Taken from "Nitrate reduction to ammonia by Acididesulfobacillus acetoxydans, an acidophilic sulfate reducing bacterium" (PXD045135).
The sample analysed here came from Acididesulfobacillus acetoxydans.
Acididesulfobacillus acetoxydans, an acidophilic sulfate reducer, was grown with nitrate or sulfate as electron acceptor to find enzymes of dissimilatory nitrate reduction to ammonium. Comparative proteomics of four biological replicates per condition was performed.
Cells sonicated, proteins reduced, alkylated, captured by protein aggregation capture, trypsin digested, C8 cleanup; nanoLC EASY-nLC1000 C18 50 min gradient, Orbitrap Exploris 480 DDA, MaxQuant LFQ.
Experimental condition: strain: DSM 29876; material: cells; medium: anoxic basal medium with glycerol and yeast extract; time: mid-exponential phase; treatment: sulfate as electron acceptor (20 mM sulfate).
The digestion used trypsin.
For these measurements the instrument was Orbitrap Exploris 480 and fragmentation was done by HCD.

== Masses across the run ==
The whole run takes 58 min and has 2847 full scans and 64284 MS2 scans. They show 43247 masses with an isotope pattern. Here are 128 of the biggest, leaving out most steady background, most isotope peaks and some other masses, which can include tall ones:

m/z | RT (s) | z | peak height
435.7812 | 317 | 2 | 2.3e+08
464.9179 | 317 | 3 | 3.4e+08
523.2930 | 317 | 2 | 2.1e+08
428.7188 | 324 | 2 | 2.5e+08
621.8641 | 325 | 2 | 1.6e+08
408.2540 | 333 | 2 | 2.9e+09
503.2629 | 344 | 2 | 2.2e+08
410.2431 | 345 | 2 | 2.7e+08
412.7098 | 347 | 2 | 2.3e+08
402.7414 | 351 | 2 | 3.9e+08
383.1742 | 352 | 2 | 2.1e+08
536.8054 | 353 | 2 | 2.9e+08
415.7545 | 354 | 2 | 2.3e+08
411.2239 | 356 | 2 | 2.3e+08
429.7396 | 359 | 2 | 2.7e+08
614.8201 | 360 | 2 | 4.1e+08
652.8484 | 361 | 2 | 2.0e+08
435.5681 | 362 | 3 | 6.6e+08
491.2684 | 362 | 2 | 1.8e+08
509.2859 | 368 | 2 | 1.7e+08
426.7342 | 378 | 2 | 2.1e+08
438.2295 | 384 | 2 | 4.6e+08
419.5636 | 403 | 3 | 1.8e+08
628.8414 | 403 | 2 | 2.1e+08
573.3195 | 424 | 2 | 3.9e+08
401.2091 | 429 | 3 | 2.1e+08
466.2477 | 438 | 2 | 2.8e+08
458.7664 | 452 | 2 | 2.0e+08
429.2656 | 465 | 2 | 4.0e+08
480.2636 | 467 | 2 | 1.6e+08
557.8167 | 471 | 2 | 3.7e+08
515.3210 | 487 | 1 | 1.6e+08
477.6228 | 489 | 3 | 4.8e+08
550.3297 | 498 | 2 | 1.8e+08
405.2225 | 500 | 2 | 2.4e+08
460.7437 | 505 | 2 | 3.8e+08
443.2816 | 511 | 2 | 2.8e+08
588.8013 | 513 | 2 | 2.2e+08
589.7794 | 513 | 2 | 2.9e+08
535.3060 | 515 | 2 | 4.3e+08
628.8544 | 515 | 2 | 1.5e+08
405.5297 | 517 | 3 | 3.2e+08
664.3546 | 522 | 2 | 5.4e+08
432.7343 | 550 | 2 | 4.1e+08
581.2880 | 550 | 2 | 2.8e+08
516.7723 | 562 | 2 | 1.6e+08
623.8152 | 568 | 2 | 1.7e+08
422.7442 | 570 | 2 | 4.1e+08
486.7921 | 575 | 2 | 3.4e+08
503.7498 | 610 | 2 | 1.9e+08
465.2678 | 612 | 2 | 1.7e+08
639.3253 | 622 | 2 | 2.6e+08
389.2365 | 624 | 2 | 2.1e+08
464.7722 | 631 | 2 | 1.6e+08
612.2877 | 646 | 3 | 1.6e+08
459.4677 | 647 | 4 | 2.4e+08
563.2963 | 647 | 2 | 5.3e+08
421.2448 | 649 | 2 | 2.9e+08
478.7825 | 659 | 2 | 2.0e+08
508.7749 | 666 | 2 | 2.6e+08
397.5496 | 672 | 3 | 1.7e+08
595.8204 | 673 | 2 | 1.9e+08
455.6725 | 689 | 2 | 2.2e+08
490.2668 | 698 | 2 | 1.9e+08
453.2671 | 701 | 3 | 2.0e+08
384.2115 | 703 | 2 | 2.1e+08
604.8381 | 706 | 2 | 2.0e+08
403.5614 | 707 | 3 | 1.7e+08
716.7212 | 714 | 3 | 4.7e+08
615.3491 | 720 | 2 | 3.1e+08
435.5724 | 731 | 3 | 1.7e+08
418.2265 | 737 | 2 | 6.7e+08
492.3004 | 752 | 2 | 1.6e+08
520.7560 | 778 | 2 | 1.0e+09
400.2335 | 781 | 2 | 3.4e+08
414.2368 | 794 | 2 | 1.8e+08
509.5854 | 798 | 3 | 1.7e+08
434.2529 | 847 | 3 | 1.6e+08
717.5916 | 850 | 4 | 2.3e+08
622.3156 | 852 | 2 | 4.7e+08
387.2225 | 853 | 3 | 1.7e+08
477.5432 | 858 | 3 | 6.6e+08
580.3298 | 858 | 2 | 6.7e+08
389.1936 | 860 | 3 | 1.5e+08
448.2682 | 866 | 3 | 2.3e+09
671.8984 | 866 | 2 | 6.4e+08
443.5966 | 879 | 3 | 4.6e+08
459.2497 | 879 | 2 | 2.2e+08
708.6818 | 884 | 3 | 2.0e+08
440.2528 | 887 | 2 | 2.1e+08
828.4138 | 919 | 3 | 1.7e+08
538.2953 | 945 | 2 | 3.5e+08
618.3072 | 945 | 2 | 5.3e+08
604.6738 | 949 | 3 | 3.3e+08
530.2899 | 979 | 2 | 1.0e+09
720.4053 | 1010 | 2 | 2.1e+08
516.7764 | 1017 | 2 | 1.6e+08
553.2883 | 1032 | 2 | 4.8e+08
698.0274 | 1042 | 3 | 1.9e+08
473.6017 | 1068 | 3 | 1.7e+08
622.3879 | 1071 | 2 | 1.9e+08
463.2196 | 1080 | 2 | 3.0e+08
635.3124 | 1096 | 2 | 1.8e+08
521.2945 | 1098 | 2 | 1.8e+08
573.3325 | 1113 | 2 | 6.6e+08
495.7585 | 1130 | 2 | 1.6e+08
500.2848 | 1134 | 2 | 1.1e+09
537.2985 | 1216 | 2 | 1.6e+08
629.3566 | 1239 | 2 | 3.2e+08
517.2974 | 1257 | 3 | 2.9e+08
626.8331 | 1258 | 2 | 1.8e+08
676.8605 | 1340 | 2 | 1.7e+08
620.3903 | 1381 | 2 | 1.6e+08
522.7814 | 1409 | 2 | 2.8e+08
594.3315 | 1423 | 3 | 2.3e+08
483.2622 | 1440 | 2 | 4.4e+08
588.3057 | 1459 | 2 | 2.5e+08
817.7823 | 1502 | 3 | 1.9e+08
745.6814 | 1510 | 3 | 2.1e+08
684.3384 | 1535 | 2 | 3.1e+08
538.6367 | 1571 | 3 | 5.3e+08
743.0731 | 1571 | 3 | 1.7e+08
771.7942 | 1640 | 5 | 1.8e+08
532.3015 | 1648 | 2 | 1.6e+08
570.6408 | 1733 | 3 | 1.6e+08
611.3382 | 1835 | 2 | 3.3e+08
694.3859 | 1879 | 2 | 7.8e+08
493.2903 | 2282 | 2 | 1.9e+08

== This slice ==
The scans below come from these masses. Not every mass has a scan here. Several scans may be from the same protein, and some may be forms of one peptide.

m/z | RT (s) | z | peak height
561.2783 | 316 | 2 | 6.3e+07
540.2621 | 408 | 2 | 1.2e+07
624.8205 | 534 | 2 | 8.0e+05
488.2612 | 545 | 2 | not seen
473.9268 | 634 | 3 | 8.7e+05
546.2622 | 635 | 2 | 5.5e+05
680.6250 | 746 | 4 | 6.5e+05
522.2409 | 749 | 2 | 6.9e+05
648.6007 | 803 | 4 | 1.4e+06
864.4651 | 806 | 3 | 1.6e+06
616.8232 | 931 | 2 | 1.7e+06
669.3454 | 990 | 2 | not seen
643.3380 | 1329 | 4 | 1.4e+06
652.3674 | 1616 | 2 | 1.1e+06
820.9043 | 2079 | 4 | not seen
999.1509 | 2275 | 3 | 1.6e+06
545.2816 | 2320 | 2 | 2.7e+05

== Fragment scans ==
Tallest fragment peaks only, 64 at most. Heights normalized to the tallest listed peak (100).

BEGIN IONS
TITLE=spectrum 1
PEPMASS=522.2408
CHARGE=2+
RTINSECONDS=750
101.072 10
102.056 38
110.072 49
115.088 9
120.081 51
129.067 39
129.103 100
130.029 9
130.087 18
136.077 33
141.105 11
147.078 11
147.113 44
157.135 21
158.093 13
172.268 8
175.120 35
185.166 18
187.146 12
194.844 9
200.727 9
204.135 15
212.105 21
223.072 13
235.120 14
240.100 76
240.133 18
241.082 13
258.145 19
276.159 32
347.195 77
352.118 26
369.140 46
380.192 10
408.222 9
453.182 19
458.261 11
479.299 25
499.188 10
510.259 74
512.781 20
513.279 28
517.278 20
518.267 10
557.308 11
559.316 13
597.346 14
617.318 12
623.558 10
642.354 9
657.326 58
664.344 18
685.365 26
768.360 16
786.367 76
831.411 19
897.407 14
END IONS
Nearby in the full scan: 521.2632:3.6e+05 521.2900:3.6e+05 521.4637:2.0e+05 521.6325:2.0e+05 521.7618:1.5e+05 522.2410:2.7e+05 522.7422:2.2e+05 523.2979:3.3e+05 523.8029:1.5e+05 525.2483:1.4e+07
Fragment matches:
129.10,y1-H2O
347.20,y3
240.10,b2-H2O
786.37,y6
510.26,y4
657.33,y5
120.08,immonium F
369.14,b3-H2O
147.11,y1
102.06,a1
136.08,immonium Y
276.16,y2
258.15,y2-H2O
130.09,y1-NH3
768.36,y6-H2O
897.41,y7-NH3
241.08,b2-NH3
101.07,immonium Q
Suggested sequence: EQEFYAEK
ID confidence: 99%

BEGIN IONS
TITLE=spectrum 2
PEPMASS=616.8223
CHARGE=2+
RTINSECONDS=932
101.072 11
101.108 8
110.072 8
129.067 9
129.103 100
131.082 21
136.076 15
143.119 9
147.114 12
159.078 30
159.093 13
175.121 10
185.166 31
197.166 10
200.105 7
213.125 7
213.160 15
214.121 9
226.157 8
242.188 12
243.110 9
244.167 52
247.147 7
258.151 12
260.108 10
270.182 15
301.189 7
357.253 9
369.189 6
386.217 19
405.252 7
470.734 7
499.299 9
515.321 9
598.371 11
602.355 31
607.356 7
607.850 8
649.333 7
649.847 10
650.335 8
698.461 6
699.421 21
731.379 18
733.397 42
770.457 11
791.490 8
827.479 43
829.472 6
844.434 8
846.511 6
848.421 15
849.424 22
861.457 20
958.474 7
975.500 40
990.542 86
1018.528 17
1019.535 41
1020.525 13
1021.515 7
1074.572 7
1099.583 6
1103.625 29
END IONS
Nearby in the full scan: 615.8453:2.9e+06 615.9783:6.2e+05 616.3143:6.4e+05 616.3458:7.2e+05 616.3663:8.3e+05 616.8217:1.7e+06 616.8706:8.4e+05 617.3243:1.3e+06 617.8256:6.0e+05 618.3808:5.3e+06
Fragment matches:
129.10,y1-H2O
244.17,y2
733.40,y7
975.50,y9
602.36,y6
159.08,b2
131.08,a2
861.46,y8
147.11,y1
101.07,immonium Q
515.32,y5
357.25,y3
226.16,y2-H2O
101.11,immonium K
844.43,y8-NH3
1074.57,y10
958.47,y9-NH3
Suggested sequence: SAVNQMSGTLPK
ID confidence: 99%
Probably co-isolated: KLYGATVIPNR, 2+, precursor 616.37. Ions: y1 175.12, b2 242.19, y3 386.22, b3 405.25, y4 499.30, y5 598.37, y6 699.42, y7 770.46, y8 827.48, b8 846.51, y9 990.54, y10 1103.63

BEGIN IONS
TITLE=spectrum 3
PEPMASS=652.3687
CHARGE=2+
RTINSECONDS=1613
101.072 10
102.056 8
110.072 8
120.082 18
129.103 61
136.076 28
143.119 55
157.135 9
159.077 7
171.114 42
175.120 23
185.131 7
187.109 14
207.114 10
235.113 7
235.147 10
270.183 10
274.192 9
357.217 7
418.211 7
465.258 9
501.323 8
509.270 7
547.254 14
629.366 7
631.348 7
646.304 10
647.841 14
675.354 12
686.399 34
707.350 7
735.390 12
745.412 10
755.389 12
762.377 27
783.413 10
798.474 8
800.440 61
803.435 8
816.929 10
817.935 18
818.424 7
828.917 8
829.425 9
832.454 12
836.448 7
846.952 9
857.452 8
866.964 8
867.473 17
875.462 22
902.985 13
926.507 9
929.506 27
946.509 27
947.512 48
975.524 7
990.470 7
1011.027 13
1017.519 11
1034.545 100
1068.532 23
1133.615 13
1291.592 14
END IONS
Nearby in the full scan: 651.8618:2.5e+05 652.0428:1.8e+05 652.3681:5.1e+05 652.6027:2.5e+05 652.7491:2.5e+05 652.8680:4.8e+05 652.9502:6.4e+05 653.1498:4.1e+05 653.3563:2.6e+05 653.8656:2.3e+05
Fragment matches:
1034.55,y9
800.44,y7
143.12,a2
947.51,y8
171.11,b2
686.40,y6
175.12,y1
120.08,immonium F
187.11,VS internal
1133.62,y10
675.35,b7
1017.52,y9-NH3
101.07,immonium Q
270.18,b3
783.41,y7-NH3
274.19,y2
501.32,y4
357.22,b4
509.27,y9-NH3^2
629.37,y5
Suggested sequence: GLVSFNGQNLVR
ID confidence: 90%
Probably co-isolated: TGSIKPHTKFSGEVYVLSKEEGGR, 4+, precursor 652.35. Ions: b2 159.08, y4 418.21, y5 547.25, y7 762.38, y8 875.46

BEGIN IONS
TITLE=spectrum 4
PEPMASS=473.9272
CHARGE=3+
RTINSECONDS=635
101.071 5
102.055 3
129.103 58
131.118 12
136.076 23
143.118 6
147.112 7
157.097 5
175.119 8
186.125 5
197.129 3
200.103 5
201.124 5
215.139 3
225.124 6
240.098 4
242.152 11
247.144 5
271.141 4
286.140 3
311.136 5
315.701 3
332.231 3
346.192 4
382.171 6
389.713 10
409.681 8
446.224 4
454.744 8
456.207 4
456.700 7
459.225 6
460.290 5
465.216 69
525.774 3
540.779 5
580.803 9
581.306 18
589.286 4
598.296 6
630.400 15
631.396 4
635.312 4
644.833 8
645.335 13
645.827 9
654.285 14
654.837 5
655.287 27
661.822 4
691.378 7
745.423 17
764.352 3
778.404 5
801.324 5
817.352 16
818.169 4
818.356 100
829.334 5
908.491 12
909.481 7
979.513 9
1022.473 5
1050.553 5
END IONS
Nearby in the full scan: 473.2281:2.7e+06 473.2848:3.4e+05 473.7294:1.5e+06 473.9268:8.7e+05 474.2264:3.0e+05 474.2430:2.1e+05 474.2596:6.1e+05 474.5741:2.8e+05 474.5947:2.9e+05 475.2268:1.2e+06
Fragment matches:
129.10,y1-H2O
136.08,immonium Y
581.31,y11-NH3^2
745.42,y7
630.40,y6
645.34,y12-NH3^2
908.49,y8
242.15,b2
979.51,y9
580.80,y11-H2O^2
644.83,y12-H2O^2
454.74,y8^2
147.11,y1
225.12,b2-NH3
101.07,immonium Q
1050.55,y10
460.29,y4
446.22,y8-NH3^2
271.14,QAA internal
286.14,DGL internal
315.70,y6^2
332.23,y3
525.77,y10^2
Suggested sequence: IQQAAYDGLQGKK
ID confidence: 99%

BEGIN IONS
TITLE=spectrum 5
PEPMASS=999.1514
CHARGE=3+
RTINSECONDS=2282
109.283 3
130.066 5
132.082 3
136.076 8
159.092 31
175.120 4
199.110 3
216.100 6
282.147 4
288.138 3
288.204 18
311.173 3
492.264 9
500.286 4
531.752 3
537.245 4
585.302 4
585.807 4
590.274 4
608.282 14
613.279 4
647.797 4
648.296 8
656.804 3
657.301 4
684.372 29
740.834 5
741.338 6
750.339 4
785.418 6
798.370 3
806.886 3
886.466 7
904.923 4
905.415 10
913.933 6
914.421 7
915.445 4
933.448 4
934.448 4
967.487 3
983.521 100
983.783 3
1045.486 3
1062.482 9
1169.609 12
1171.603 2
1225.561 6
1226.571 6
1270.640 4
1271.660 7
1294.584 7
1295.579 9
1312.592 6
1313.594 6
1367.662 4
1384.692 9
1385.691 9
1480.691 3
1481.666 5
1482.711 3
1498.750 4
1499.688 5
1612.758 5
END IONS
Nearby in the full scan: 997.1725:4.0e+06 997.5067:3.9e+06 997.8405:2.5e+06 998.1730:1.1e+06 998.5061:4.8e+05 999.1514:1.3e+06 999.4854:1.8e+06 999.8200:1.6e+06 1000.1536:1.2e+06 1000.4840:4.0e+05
Fragment matches:
983.52,y9
159.09,immonium W
684.37,y6
288.20,y2
608.28,b6
1169.61,y10
905.42,b16-NH3^2
1062.48,b10
492.26,y9^2
1295.58,b12-NH3
1385.69,y12 13C
1384.69,y12
136.08,immonium Y
648.30,b12-NH3^2
886.47,y8
1294.58,b12-H2O
1313.59,b12 13C
741.34,b13-NH3^2
1226.57,b11 13C
1312.59,b12
1225.56,b11
216.10,NT internal
785.42,y7
913.93,b16^2
740.83,b13-H2O^2
1481.67,b13-NH3
647.80,b12-H2O^2
1270.64,y11
657.30,b12^2 13C
915.45,b9-H2O
537.25,b5
590.27,b6-H2O
585.81,y10^2 13C
282.15,PSP internal
934.45,b9 13C
1367.66,y12-NH3
904.92,b16-H2O^2
933.45,b9
500.29,y4
175.12,y1
585.30,y10^2
613.28,b11^2
531.75,b10^2
656.80,b12^2
199.11,PT internal
288.14,TW internal
967.49,y16^2
Suggested sequence: EAAQHAPDLEYSWLNTWPTTPSPDLR
ID confidence: 99%

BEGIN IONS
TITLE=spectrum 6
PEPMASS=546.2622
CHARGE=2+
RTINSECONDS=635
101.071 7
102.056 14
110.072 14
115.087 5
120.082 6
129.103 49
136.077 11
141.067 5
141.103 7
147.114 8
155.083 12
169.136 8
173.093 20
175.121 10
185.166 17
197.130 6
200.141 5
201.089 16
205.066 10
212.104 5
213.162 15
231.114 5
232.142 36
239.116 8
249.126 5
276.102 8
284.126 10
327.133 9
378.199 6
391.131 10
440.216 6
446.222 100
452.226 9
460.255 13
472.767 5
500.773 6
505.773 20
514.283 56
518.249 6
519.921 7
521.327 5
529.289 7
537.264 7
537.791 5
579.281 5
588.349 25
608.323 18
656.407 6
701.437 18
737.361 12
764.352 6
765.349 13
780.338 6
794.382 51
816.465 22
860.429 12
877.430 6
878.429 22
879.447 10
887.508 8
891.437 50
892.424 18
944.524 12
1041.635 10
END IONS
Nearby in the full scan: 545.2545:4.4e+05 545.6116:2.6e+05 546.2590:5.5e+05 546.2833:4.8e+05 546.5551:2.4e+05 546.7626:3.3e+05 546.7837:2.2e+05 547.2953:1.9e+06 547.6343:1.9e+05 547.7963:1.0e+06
Fragment matches:
446.22,y8^2
794.38,y7
891.44,y8
173.09,a2
608.32,y5
201.09,b2
102.06,immonium E
737.36,y6
136.08,immonium Y
175.12,y1
284.13,EPG internal
452.23,y3
537.26,precursor-H2O^2
440.22,PGEGV internal
Suggested sequence: AEPGEGVNYR
ID confidence: 99%

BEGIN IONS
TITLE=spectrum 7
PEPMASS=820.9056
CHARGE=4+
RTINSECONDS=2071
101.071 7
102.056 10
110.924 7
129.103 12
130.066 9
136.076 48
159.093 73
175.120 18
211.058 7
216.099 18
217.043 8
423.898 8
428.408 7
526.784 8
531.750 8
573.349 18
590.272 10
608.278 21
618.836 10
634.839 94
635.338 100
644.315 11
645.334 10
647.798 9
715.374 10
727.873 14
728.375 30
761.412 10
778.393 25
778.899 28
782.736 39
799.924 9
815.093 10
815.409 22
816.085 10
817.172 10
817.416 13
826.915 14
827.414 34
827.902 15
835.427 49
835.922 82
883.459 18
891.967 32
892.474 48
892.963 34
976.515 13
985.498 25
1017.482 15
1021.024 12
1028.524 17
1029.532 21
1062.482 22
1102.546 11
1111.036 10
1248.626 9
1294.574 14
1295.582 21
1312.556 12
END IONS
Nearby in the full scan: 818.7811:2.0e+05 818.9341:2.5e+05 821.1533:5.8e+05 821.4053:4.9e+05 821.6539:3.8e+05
Compared with scan 5, the neutral mass is about 285.16 Da heavier. Shared peaks include scan 5's b6, b10, b10^2 and y1. Moved by the same mass, divided by the ion's charge: that scan's y9^2 to 634.84 (y11^2 here), y10^2 to 727.87 (y12^2 here).
Fragment matches:
635.34,y11^2 13C
634.84,y11^2
835.92,y14^2 13C
159.09,immonium W
835.43,y14^2
136.08,immonium Y
892.47,y15^2 13C
891.97,y15^2
778.90,y13^2 13C
778.39,y13^2
1062.48,b10
1295.58,b12-NH3
608.28,b6
573.35,y4
216.10,NT internal
175.12,y1
883.46,y15-NH3^2
1028.52,y17^2
727.87,y12^2
826.92,y14-NH3^2
1294.57,b12-H2O
1312.56,b12
590.27,b6-H2O
102.06,a1
647.80,b12-H2O^2
531.75,b10^2
526.78,y9-H2O^2
101.07,immonium Q
Suggested sequence: EAAQHAPDLEYSWLNTWPTTPSPDLRER
ID confidence: 90%

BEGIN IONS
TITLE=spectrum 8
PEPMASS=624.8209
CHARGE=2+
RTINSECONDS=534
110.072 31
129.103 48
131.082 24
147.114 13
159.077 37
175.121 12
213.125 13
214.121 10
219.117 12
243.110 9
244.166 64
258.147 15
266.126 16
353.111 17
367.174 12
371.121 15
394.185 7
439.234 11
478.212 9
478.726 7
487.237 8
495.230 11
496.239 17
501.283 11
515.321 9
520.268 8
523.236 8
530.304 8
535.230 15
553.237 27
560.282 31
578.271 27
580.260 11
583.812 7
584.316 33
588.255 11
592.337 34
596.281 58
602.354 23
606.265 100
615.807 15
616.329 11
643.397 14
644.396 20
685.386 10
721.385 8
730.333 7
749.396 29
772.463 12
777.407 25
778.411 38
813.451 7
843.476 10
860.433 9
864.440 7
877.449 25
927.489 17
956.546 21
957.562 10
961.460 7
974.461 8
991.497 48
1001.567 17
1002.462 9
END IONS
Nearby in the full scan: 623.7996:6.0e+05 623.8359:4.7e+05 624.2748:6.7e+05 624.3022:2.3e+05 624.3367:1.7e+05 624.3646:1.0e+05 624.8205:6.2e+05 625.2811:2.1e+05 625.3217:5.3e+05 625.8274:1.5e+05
Compared with scan 2, the neutral mass is about 16.00 Da heavier. The peaks in common include scan 2's b2, y1, y2, y5 and y6. Moved by the same mass: that scan's y7 to 749.40, y8 to 877.45, y9 to 991.50.
Fragment matches:
244.17,y2
129.10,y1-H2O
991.50,y9
159.08,b2
749.40,y7
877.45,y8
131.08,a2
602.35,y6
496.24,y9^2
927.49,y9-CH4SO
615.81,precursor-H2O^2
258.15,b3
147.11,y1
439.23,y8^2
515.32,y5
860.43,y8-NH3
487.24,y9-H2O^2
974.46,y9-NH3
813.45,y8-CH4SO
Suggested sequence: SAVNQM[+15.9949]SGTLPK
ID confidence: 99%

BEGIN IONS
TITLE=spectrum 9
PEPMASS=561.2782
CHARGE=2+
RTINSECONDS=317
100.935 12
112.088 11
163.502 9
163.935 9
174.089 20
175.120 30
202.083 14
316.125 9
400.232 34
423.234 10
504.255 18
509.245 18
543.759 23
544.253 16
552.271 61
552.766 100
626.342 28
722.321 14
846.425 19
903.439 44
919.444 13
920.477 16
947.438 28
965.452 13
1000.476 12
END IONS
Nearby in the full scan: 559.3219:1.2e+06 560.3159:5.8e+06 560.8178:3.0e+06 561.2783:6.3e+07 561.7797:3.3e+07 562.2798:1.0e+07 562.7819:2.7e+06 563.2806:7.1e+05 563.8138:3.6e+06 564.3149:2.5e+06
Fragment matches:
552.77,precursor-NH3^2
552.27,precursor-H2O^2
903.44,y8-NH3
400.23,y3
175.12,y1
626.34,y5-NH3
947.44,b9
174.09,a2
846.43,y7-NH3
504.26,y9^2
920.48,y8
202.08,b2
722.32,b7
919.44,a9
112.09,immonium R-NH3
316.13,b4
Suggested sequence: NSGGYSRPQR
ID confidence: 99%

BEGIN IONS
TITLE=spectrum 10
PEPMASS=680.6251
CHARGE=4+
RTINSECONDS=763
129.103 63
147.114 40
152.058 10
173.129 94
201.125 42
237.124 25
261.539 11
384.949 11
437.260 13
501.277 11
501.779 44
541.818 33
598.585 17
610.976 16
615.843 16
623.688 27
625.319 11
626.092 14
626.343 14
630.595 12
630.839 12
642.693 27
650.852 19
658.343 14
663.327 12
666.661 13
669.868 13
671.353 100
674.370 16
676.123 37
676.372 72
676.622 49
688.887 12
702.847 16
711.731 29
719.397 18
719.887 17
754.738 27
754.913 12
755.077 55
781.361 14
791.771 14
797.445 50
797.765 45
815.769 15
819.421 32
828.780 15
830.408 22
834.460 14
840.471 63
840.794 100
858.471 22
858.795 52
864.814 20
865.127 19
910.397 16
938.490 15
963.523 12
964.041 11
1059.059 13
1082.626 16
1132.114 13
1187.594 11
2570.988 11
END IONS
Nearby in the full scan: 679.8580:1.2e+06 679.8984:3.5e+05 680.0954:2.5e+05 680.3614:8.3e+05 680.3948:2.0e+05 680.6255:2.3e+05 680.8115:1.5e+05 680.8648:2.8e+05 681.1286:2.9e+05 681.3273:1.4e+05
Fragment matches:
173.13,a2
676.37,precursor-NH3^4
129.10,y1-H2O
840.47,y22^3
755.08,y20^3 13C
797.45,y21^3
676.62,precursor-NH3^4 13C
201.13,b2
147.11,y1
676.12,precursor-H2O^4
541.82,y10^2
819.42,b14^2
711.73,y19^3
754.74,y20^3
858.47,b23^3
719.40,y13^2
1082.63,y10
815.77,b22^3
754.91,b13^2
630.60,y22^4
Suggested sequence: TVEKEITERPVPEEPAAERPVSKK
ID confidence: 90%

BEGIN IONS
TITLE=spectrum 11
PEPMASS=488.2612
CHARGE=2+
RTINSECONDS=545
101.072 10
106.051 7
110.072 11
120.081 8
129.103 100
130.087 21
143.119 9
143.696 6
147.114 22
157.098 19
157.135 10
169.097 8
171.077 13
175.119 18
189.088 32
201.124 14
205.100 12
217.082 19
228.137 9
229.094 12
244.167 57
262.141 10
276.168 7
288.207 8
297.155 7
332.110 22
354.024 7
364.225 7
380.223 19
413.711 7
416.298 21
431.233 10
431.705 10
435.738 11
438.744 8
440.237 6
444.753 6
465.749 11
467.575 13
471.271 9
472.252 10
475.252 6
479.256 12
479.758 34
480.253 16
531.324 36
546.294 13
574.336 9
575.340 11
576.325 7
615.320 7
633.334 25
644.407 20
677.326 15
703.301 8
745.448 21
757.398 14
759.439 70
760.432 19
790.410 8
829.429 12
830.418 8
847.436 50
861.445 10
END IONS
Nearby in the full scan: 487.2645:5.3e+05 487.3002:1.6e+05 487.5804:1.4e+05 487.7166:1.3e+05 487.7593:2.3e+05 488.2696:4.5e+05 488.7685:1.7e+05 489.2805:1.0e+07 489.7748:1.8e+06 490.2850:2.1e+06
Fragment matches:
759.44,y6
531.32,y4
189.09,a2
332.11,b3
416.30,y3
644.41,y5
217.08,b2
380.22,y6^2
175.12,y1
479.26,precursor-H2O^2
435.74,y7-H2O^2
288.21,y2
Suggested sequence: SEDIDKIR
ID confidence: 99%
Probably co-isolated: KGLMANVDK, 2+, precursor 488.27. Ions: y1 147.11, y2 262.14, y4 475.25, y6 677.33, y7 790.41, b8 829.43, y8 847.44

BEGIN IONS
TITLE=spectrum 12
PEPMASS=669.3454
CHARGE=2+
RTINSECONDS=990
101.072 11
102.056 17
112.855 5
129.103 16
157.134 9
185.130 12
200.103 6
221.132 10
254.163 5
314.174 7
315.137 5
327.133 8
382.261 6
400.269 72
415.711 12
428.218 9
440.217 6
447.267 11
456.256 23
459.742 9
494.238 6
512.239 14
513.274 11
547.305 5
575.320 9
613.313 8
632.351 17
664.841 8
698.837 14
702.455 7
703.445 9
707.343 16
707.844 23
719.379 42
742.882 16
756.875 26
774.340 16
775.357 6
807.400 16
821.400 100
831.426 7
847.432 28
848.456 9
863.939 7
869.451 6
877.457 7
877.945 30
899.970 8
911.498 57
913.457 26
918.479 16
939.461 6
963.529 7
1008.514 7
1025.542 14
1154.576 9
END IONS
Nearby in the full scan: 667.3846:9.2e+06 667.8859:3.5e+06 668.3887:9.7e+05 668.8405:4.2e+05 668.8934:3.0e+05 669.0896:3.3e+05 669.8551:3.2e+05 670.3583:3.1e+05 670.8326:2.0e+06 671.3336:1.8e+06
Fragment matches:
719.38,b7
632.35,b6
102.06,immonium E
129.10,y1-H2O
101.07,a1
575.32,b5
Suggested sequence: QIYAVGSNAESAK
ID confidence: 45%
Competing matches: something else (confidence 55%)

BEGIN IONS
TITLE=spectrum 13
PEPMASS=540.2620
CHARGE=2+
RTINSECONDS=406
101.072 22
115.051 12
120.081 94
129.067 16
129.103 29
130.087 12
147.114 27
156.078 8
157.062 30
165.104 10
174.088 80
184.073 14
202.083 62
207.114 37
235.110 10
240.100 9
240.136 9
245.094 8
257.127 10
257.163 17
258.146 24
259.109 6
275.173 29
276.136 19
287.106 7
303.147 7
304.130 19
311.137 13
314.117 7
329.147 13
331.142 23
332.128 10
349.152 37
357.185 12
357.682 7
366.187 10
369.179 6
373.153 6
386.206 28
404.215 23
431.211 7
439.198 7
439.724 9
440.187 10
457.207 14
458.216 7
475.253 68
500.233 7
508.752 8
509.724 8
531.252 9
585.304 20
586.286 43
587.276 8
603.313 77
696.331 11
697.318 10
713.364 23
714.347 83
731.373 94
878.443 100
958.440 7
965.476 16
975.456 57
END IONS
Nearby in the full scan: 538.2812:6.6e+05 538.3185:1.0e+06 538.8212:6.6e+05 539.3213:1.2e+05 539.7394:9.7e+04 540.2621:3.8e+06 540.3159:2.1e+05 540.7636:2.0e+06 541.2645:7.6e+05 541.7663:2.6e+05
Fragment matches:
878.44,y7
731.37,y6
120.08,immonium F
714.35,y6-NH3
174.09,a2
603.31,y5
475.25,y4
202.08,b2
586.29,y5-NH3
349.15,b3
207.11,SF-CO internal
275.17,y2
129.10,y1-H2O
386.21,y3-H2O
147.11,y1
258.15,y2-NH3
331.14,b3-H2O
404.22,y3
713.36,y6-H2O
101.07,immonium Q
585.30,y5-H2O
276.14,FQ internal
257.16,y2-H2O
965.48,y8
184.07,b2-H2O
457.21,QQAE internal
329.15,QAE internal
311.14,QAE-H2O internal
130.09,y1-NH3
357.19,y6-H2O^2
257.13,QQ internal
235.11,SF internal
332.13,b3-NH3
366.19,y6^2
439.72,y7^2
531.25,precursor-H2O^2
431.21,y7-NH3^2
Suggested sequence: NSFQQAEQK
ID confidence: 99%

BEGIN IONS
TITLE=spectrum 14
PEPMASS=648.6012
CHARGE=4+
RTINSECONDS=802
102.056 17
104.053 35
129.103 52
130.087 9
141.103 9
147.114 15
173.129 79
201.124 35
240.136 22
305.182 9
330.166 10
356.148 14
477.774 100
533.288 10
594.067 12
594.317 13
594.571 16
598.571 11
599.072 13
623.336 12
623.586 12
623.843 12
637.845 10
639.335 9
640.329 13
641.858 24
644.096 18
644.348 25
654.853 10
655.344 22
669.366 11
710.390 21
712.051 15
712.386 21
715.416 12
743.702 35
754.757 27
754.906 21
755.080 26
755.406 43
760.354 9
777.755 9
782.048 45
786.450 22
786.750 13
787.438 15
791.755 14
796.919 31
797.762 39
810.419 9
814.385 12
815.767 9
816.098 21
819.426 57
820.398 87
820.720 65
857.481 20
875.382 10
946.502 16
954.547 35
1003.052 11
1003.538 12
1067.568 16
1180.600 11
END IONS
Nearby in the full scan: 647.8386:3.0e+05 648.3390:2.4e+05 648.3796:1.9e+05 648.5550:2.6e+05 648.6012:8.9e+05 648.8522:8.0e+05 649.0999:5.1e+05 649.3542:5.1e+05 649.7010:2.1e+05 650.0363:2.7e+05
Compared with scan 10, the neutral mass is about 128.10 Da lighter. Shared peaks include scan 10's b2, b13^2, b14^2, b22^3 and y1. Shifted by that mass, divided by the ion's charge: that scan's y10 to 954.55 (y9 here), y10^2 to 477.77 (y9^2 here), y13^2 to 655.34 (y12^2 here), y20^3 to 712.05 (y19^3 here), y21^3 to 754.76 (y20^3 here).
Fragment matches:
477.77,y9^2
173.13,a2
819.43,b14^2
129.10,y1-H2O
797.76,y21^3
201.12,b2
954.55,y9
754.76,y20^3
644.35,precursor-NH3^4
641.86,b11^2
655.34,y12^2
786.45,y7
240.14,PAA internal
754.91,b13^2
712.39,y19^3 13C
816.10,b22^3 13C
857.48,y8
644.10,precursor-H2O^4
102.06,immonium E
1067.57,y19^2
946.50,y17^2
712.05,y19^3
147.11,y1
356.15,PEE internal
786.75,b21^3
623.59,y22^4 13C
715.42,y6
623.34,y22^4
1003.05,y18^2
598.57,y21^4
533.29,y10-H2O^2
330.17,b3
130.09,y1-NH3
815.77,b22^3
810.42,b14-H2O^2
Suggested sequence: TVEKEITERPVPEEPAAERPVSK
ID confidence: 99%

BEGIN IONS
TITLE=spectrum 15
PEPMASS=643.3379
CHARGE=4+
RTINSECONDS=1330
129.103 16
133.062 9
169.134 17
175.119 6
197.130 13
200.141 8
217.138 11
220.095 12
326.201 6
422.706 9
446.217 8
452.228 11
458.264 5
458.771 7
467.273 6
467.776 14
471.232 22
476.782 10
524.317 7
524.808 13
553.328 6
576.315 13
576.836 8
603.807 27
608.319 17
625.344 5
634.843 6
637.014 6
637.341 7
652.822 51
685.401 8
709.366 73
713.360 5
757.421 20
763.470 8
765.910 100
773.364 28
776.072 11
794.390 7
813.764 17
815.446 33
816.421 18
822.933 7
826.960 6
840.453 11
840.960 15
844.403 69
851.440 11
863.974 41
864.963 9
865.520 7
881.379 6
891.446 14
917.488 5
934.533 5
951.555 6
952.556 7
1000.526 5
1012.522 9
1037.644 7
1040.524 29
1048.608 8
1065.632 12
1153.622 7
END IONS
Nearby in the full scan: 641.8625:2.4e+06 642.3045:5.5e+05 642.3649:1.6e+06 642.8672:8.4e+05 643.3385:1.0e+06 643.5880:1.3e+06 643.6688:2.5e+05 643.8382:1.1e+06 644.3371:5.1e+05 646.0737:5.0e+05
Relative to scan 6, the neutral mass is about 1478.81 Da heavier. The peaks in common include that scan's y1, y3, y5, y7, y8 and y8^2.
Fragment matches:
765.91,y14^2
709.37,y13^2
844.40,b8
652.82,y12^2
863.97,y16^2
815.45,y15^2
1040.52,b10
773.36,b7
471.23,b9^2
813.76,y23^3
169.13,PV-CO internal
608.32,y5
840.96,b16^2 13C
891.45,y8
197.13,PV internal
576.32,y16^3
452.23,y3
840.45,b16^2
776.07,y22^3
217.14,a2
1012.52,y20-NH3^2
422.71,b8^2
446.22,y8^2
794.39,y7
1153.62,b11
175.12,y1
625.34,b12-NH3^2
917.49,b18^2
Suggested sequence: MLERGGEAPVILGRAEPGEGVNYR
ID confidence: 99%

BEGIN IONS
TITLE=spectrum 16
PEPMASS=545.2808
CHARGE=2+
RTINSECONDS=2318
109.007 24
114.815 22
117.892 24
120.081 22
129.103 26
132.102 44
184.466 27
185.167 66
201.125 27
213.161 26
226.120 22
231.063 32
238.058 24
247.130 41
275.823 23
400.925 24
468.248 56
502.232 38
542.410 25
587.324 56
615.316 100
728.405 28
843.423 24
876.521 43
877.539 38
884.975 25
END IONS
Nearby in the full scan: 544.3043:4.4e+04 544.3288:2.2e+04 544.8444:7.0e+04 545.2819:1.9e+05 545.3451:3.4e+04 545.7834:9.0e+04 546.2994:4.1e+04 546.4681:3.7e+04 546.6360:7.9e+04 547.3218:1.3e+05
Fragment matches:
615.32,b5
468.25,b4
587.32,a5
132.10,y1
247.13,y2
502.23,PQEF internal
728.41,b6
843.42,b7
120.08,immonium F
Suggested sequence: LPQEFIDDL
ID confidence: 99%

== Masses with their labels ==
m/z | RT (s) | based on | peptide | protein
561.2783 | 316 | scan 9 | NSGGYSRPQR | CxxC-x17-CxxC domain protein (A0A8S0XBB4)
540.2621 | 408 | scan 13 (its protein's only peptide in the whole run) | NSFQQAEQK | Flagellar protein FliS (A0A8S0X1J3) (rests on one peptide)
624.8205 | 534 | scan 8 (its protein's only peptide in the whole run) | SAVNQM[+15.9949]SGTLPK | Acriflavin resistance protein (A0A8S0XUN3) (rests on one peptide)
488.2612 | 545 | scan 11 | SEDIDKIR | Stage 0 sporulation protein A homolog (A0A8S0X026)
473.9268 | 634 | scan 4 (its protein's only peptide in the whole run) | IQQAAYDGLQGKK | Penicillin binding protein transpeptidase domain (A0A8S0WKL6) (rests on one peptide)
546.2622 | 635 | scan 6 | AEPGEGVNYR | purM
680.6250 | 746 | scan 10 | TVEKEITERPVPEEPAAERPVSKK | RCC1 domain-containing protein, alpha-tubulin suppressor (A0A8S0W970)
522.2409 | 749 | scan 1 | EQEFYAEK | CxxC-x17-CxxC domain protein (A0A8S0XBB4)
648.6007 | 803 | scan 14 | TVEKEITERPVPEEPAAERPVSK | RCC1 domain-containing protein, alpha-tubulin suppressor (A0A8S0W970)
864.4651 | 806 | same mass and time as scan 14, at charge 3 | TVEKEITERPVPEEPAAERPVSK | RCC1 domain-containing protein, alpha-tubulin suppressor (A0A8S0W970)
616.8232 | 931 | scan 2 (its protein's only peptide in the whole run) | SAVNQMSGTLPK | Acriflavin resistance protein (A0A8S0XUN3) (rests on one peptide)
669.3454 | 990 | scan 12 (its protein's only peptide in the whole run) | QIYAVGSNAESAK (only a guess) | Branched-chain amino acid transport system / permease component (A0A8S0VWW6), if the peptide is right (rests on one peptide)
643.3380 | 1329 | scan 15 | MLERGGEAPVILGRAEPGEGVNYR | purM
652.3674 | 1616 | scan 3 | GLVSFNGQNLVR | ftsE
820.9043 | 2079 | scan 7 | EAAQHAPDLEYSWLNTWPTTPSPDLRER | Universal stress protein UspA-like protein (A0A8S0VVN4)
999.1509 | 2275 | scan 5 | EAAQHAPDLEYSWLNTWPTTPSPDLR | Universal stress protein UspA-like protein (A0A8S0VVN4)
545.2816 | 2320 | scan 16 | LPQEFIDDL | Universal stress protein UspA-like protein (A0A8S0VVN4)

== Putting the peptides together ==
- Scans 1 and 9: 2 peptides of CxxC-x17-CxxC domain protein (DEACI_1344, A0A8S0XBB4). These scans cover residues 22-29 and 53-62 of its 100 residues.
- Scans 5, 7 and 16: 3 peptides of Universal stress protein UspA-like protein (DEACI_0472, A0A8S0VVN4). These scans cover residues 45-72 and 169-177 of its 177 residues.
- Scans 6 and 15: 2 peptides of Phosphoribosylformylglycinamidine cyclo-ligase (purM, A0A8S0WXI0). These scans cover residues 315-338 of its 338 residues.
- Scans 10 and 14: 2 peptides of RCC1 domain-containing protein, alpha-tubulin suppressor (DEACI_2872, A0A8S0W970). These scans cover residues 27-50 of its 547 residues.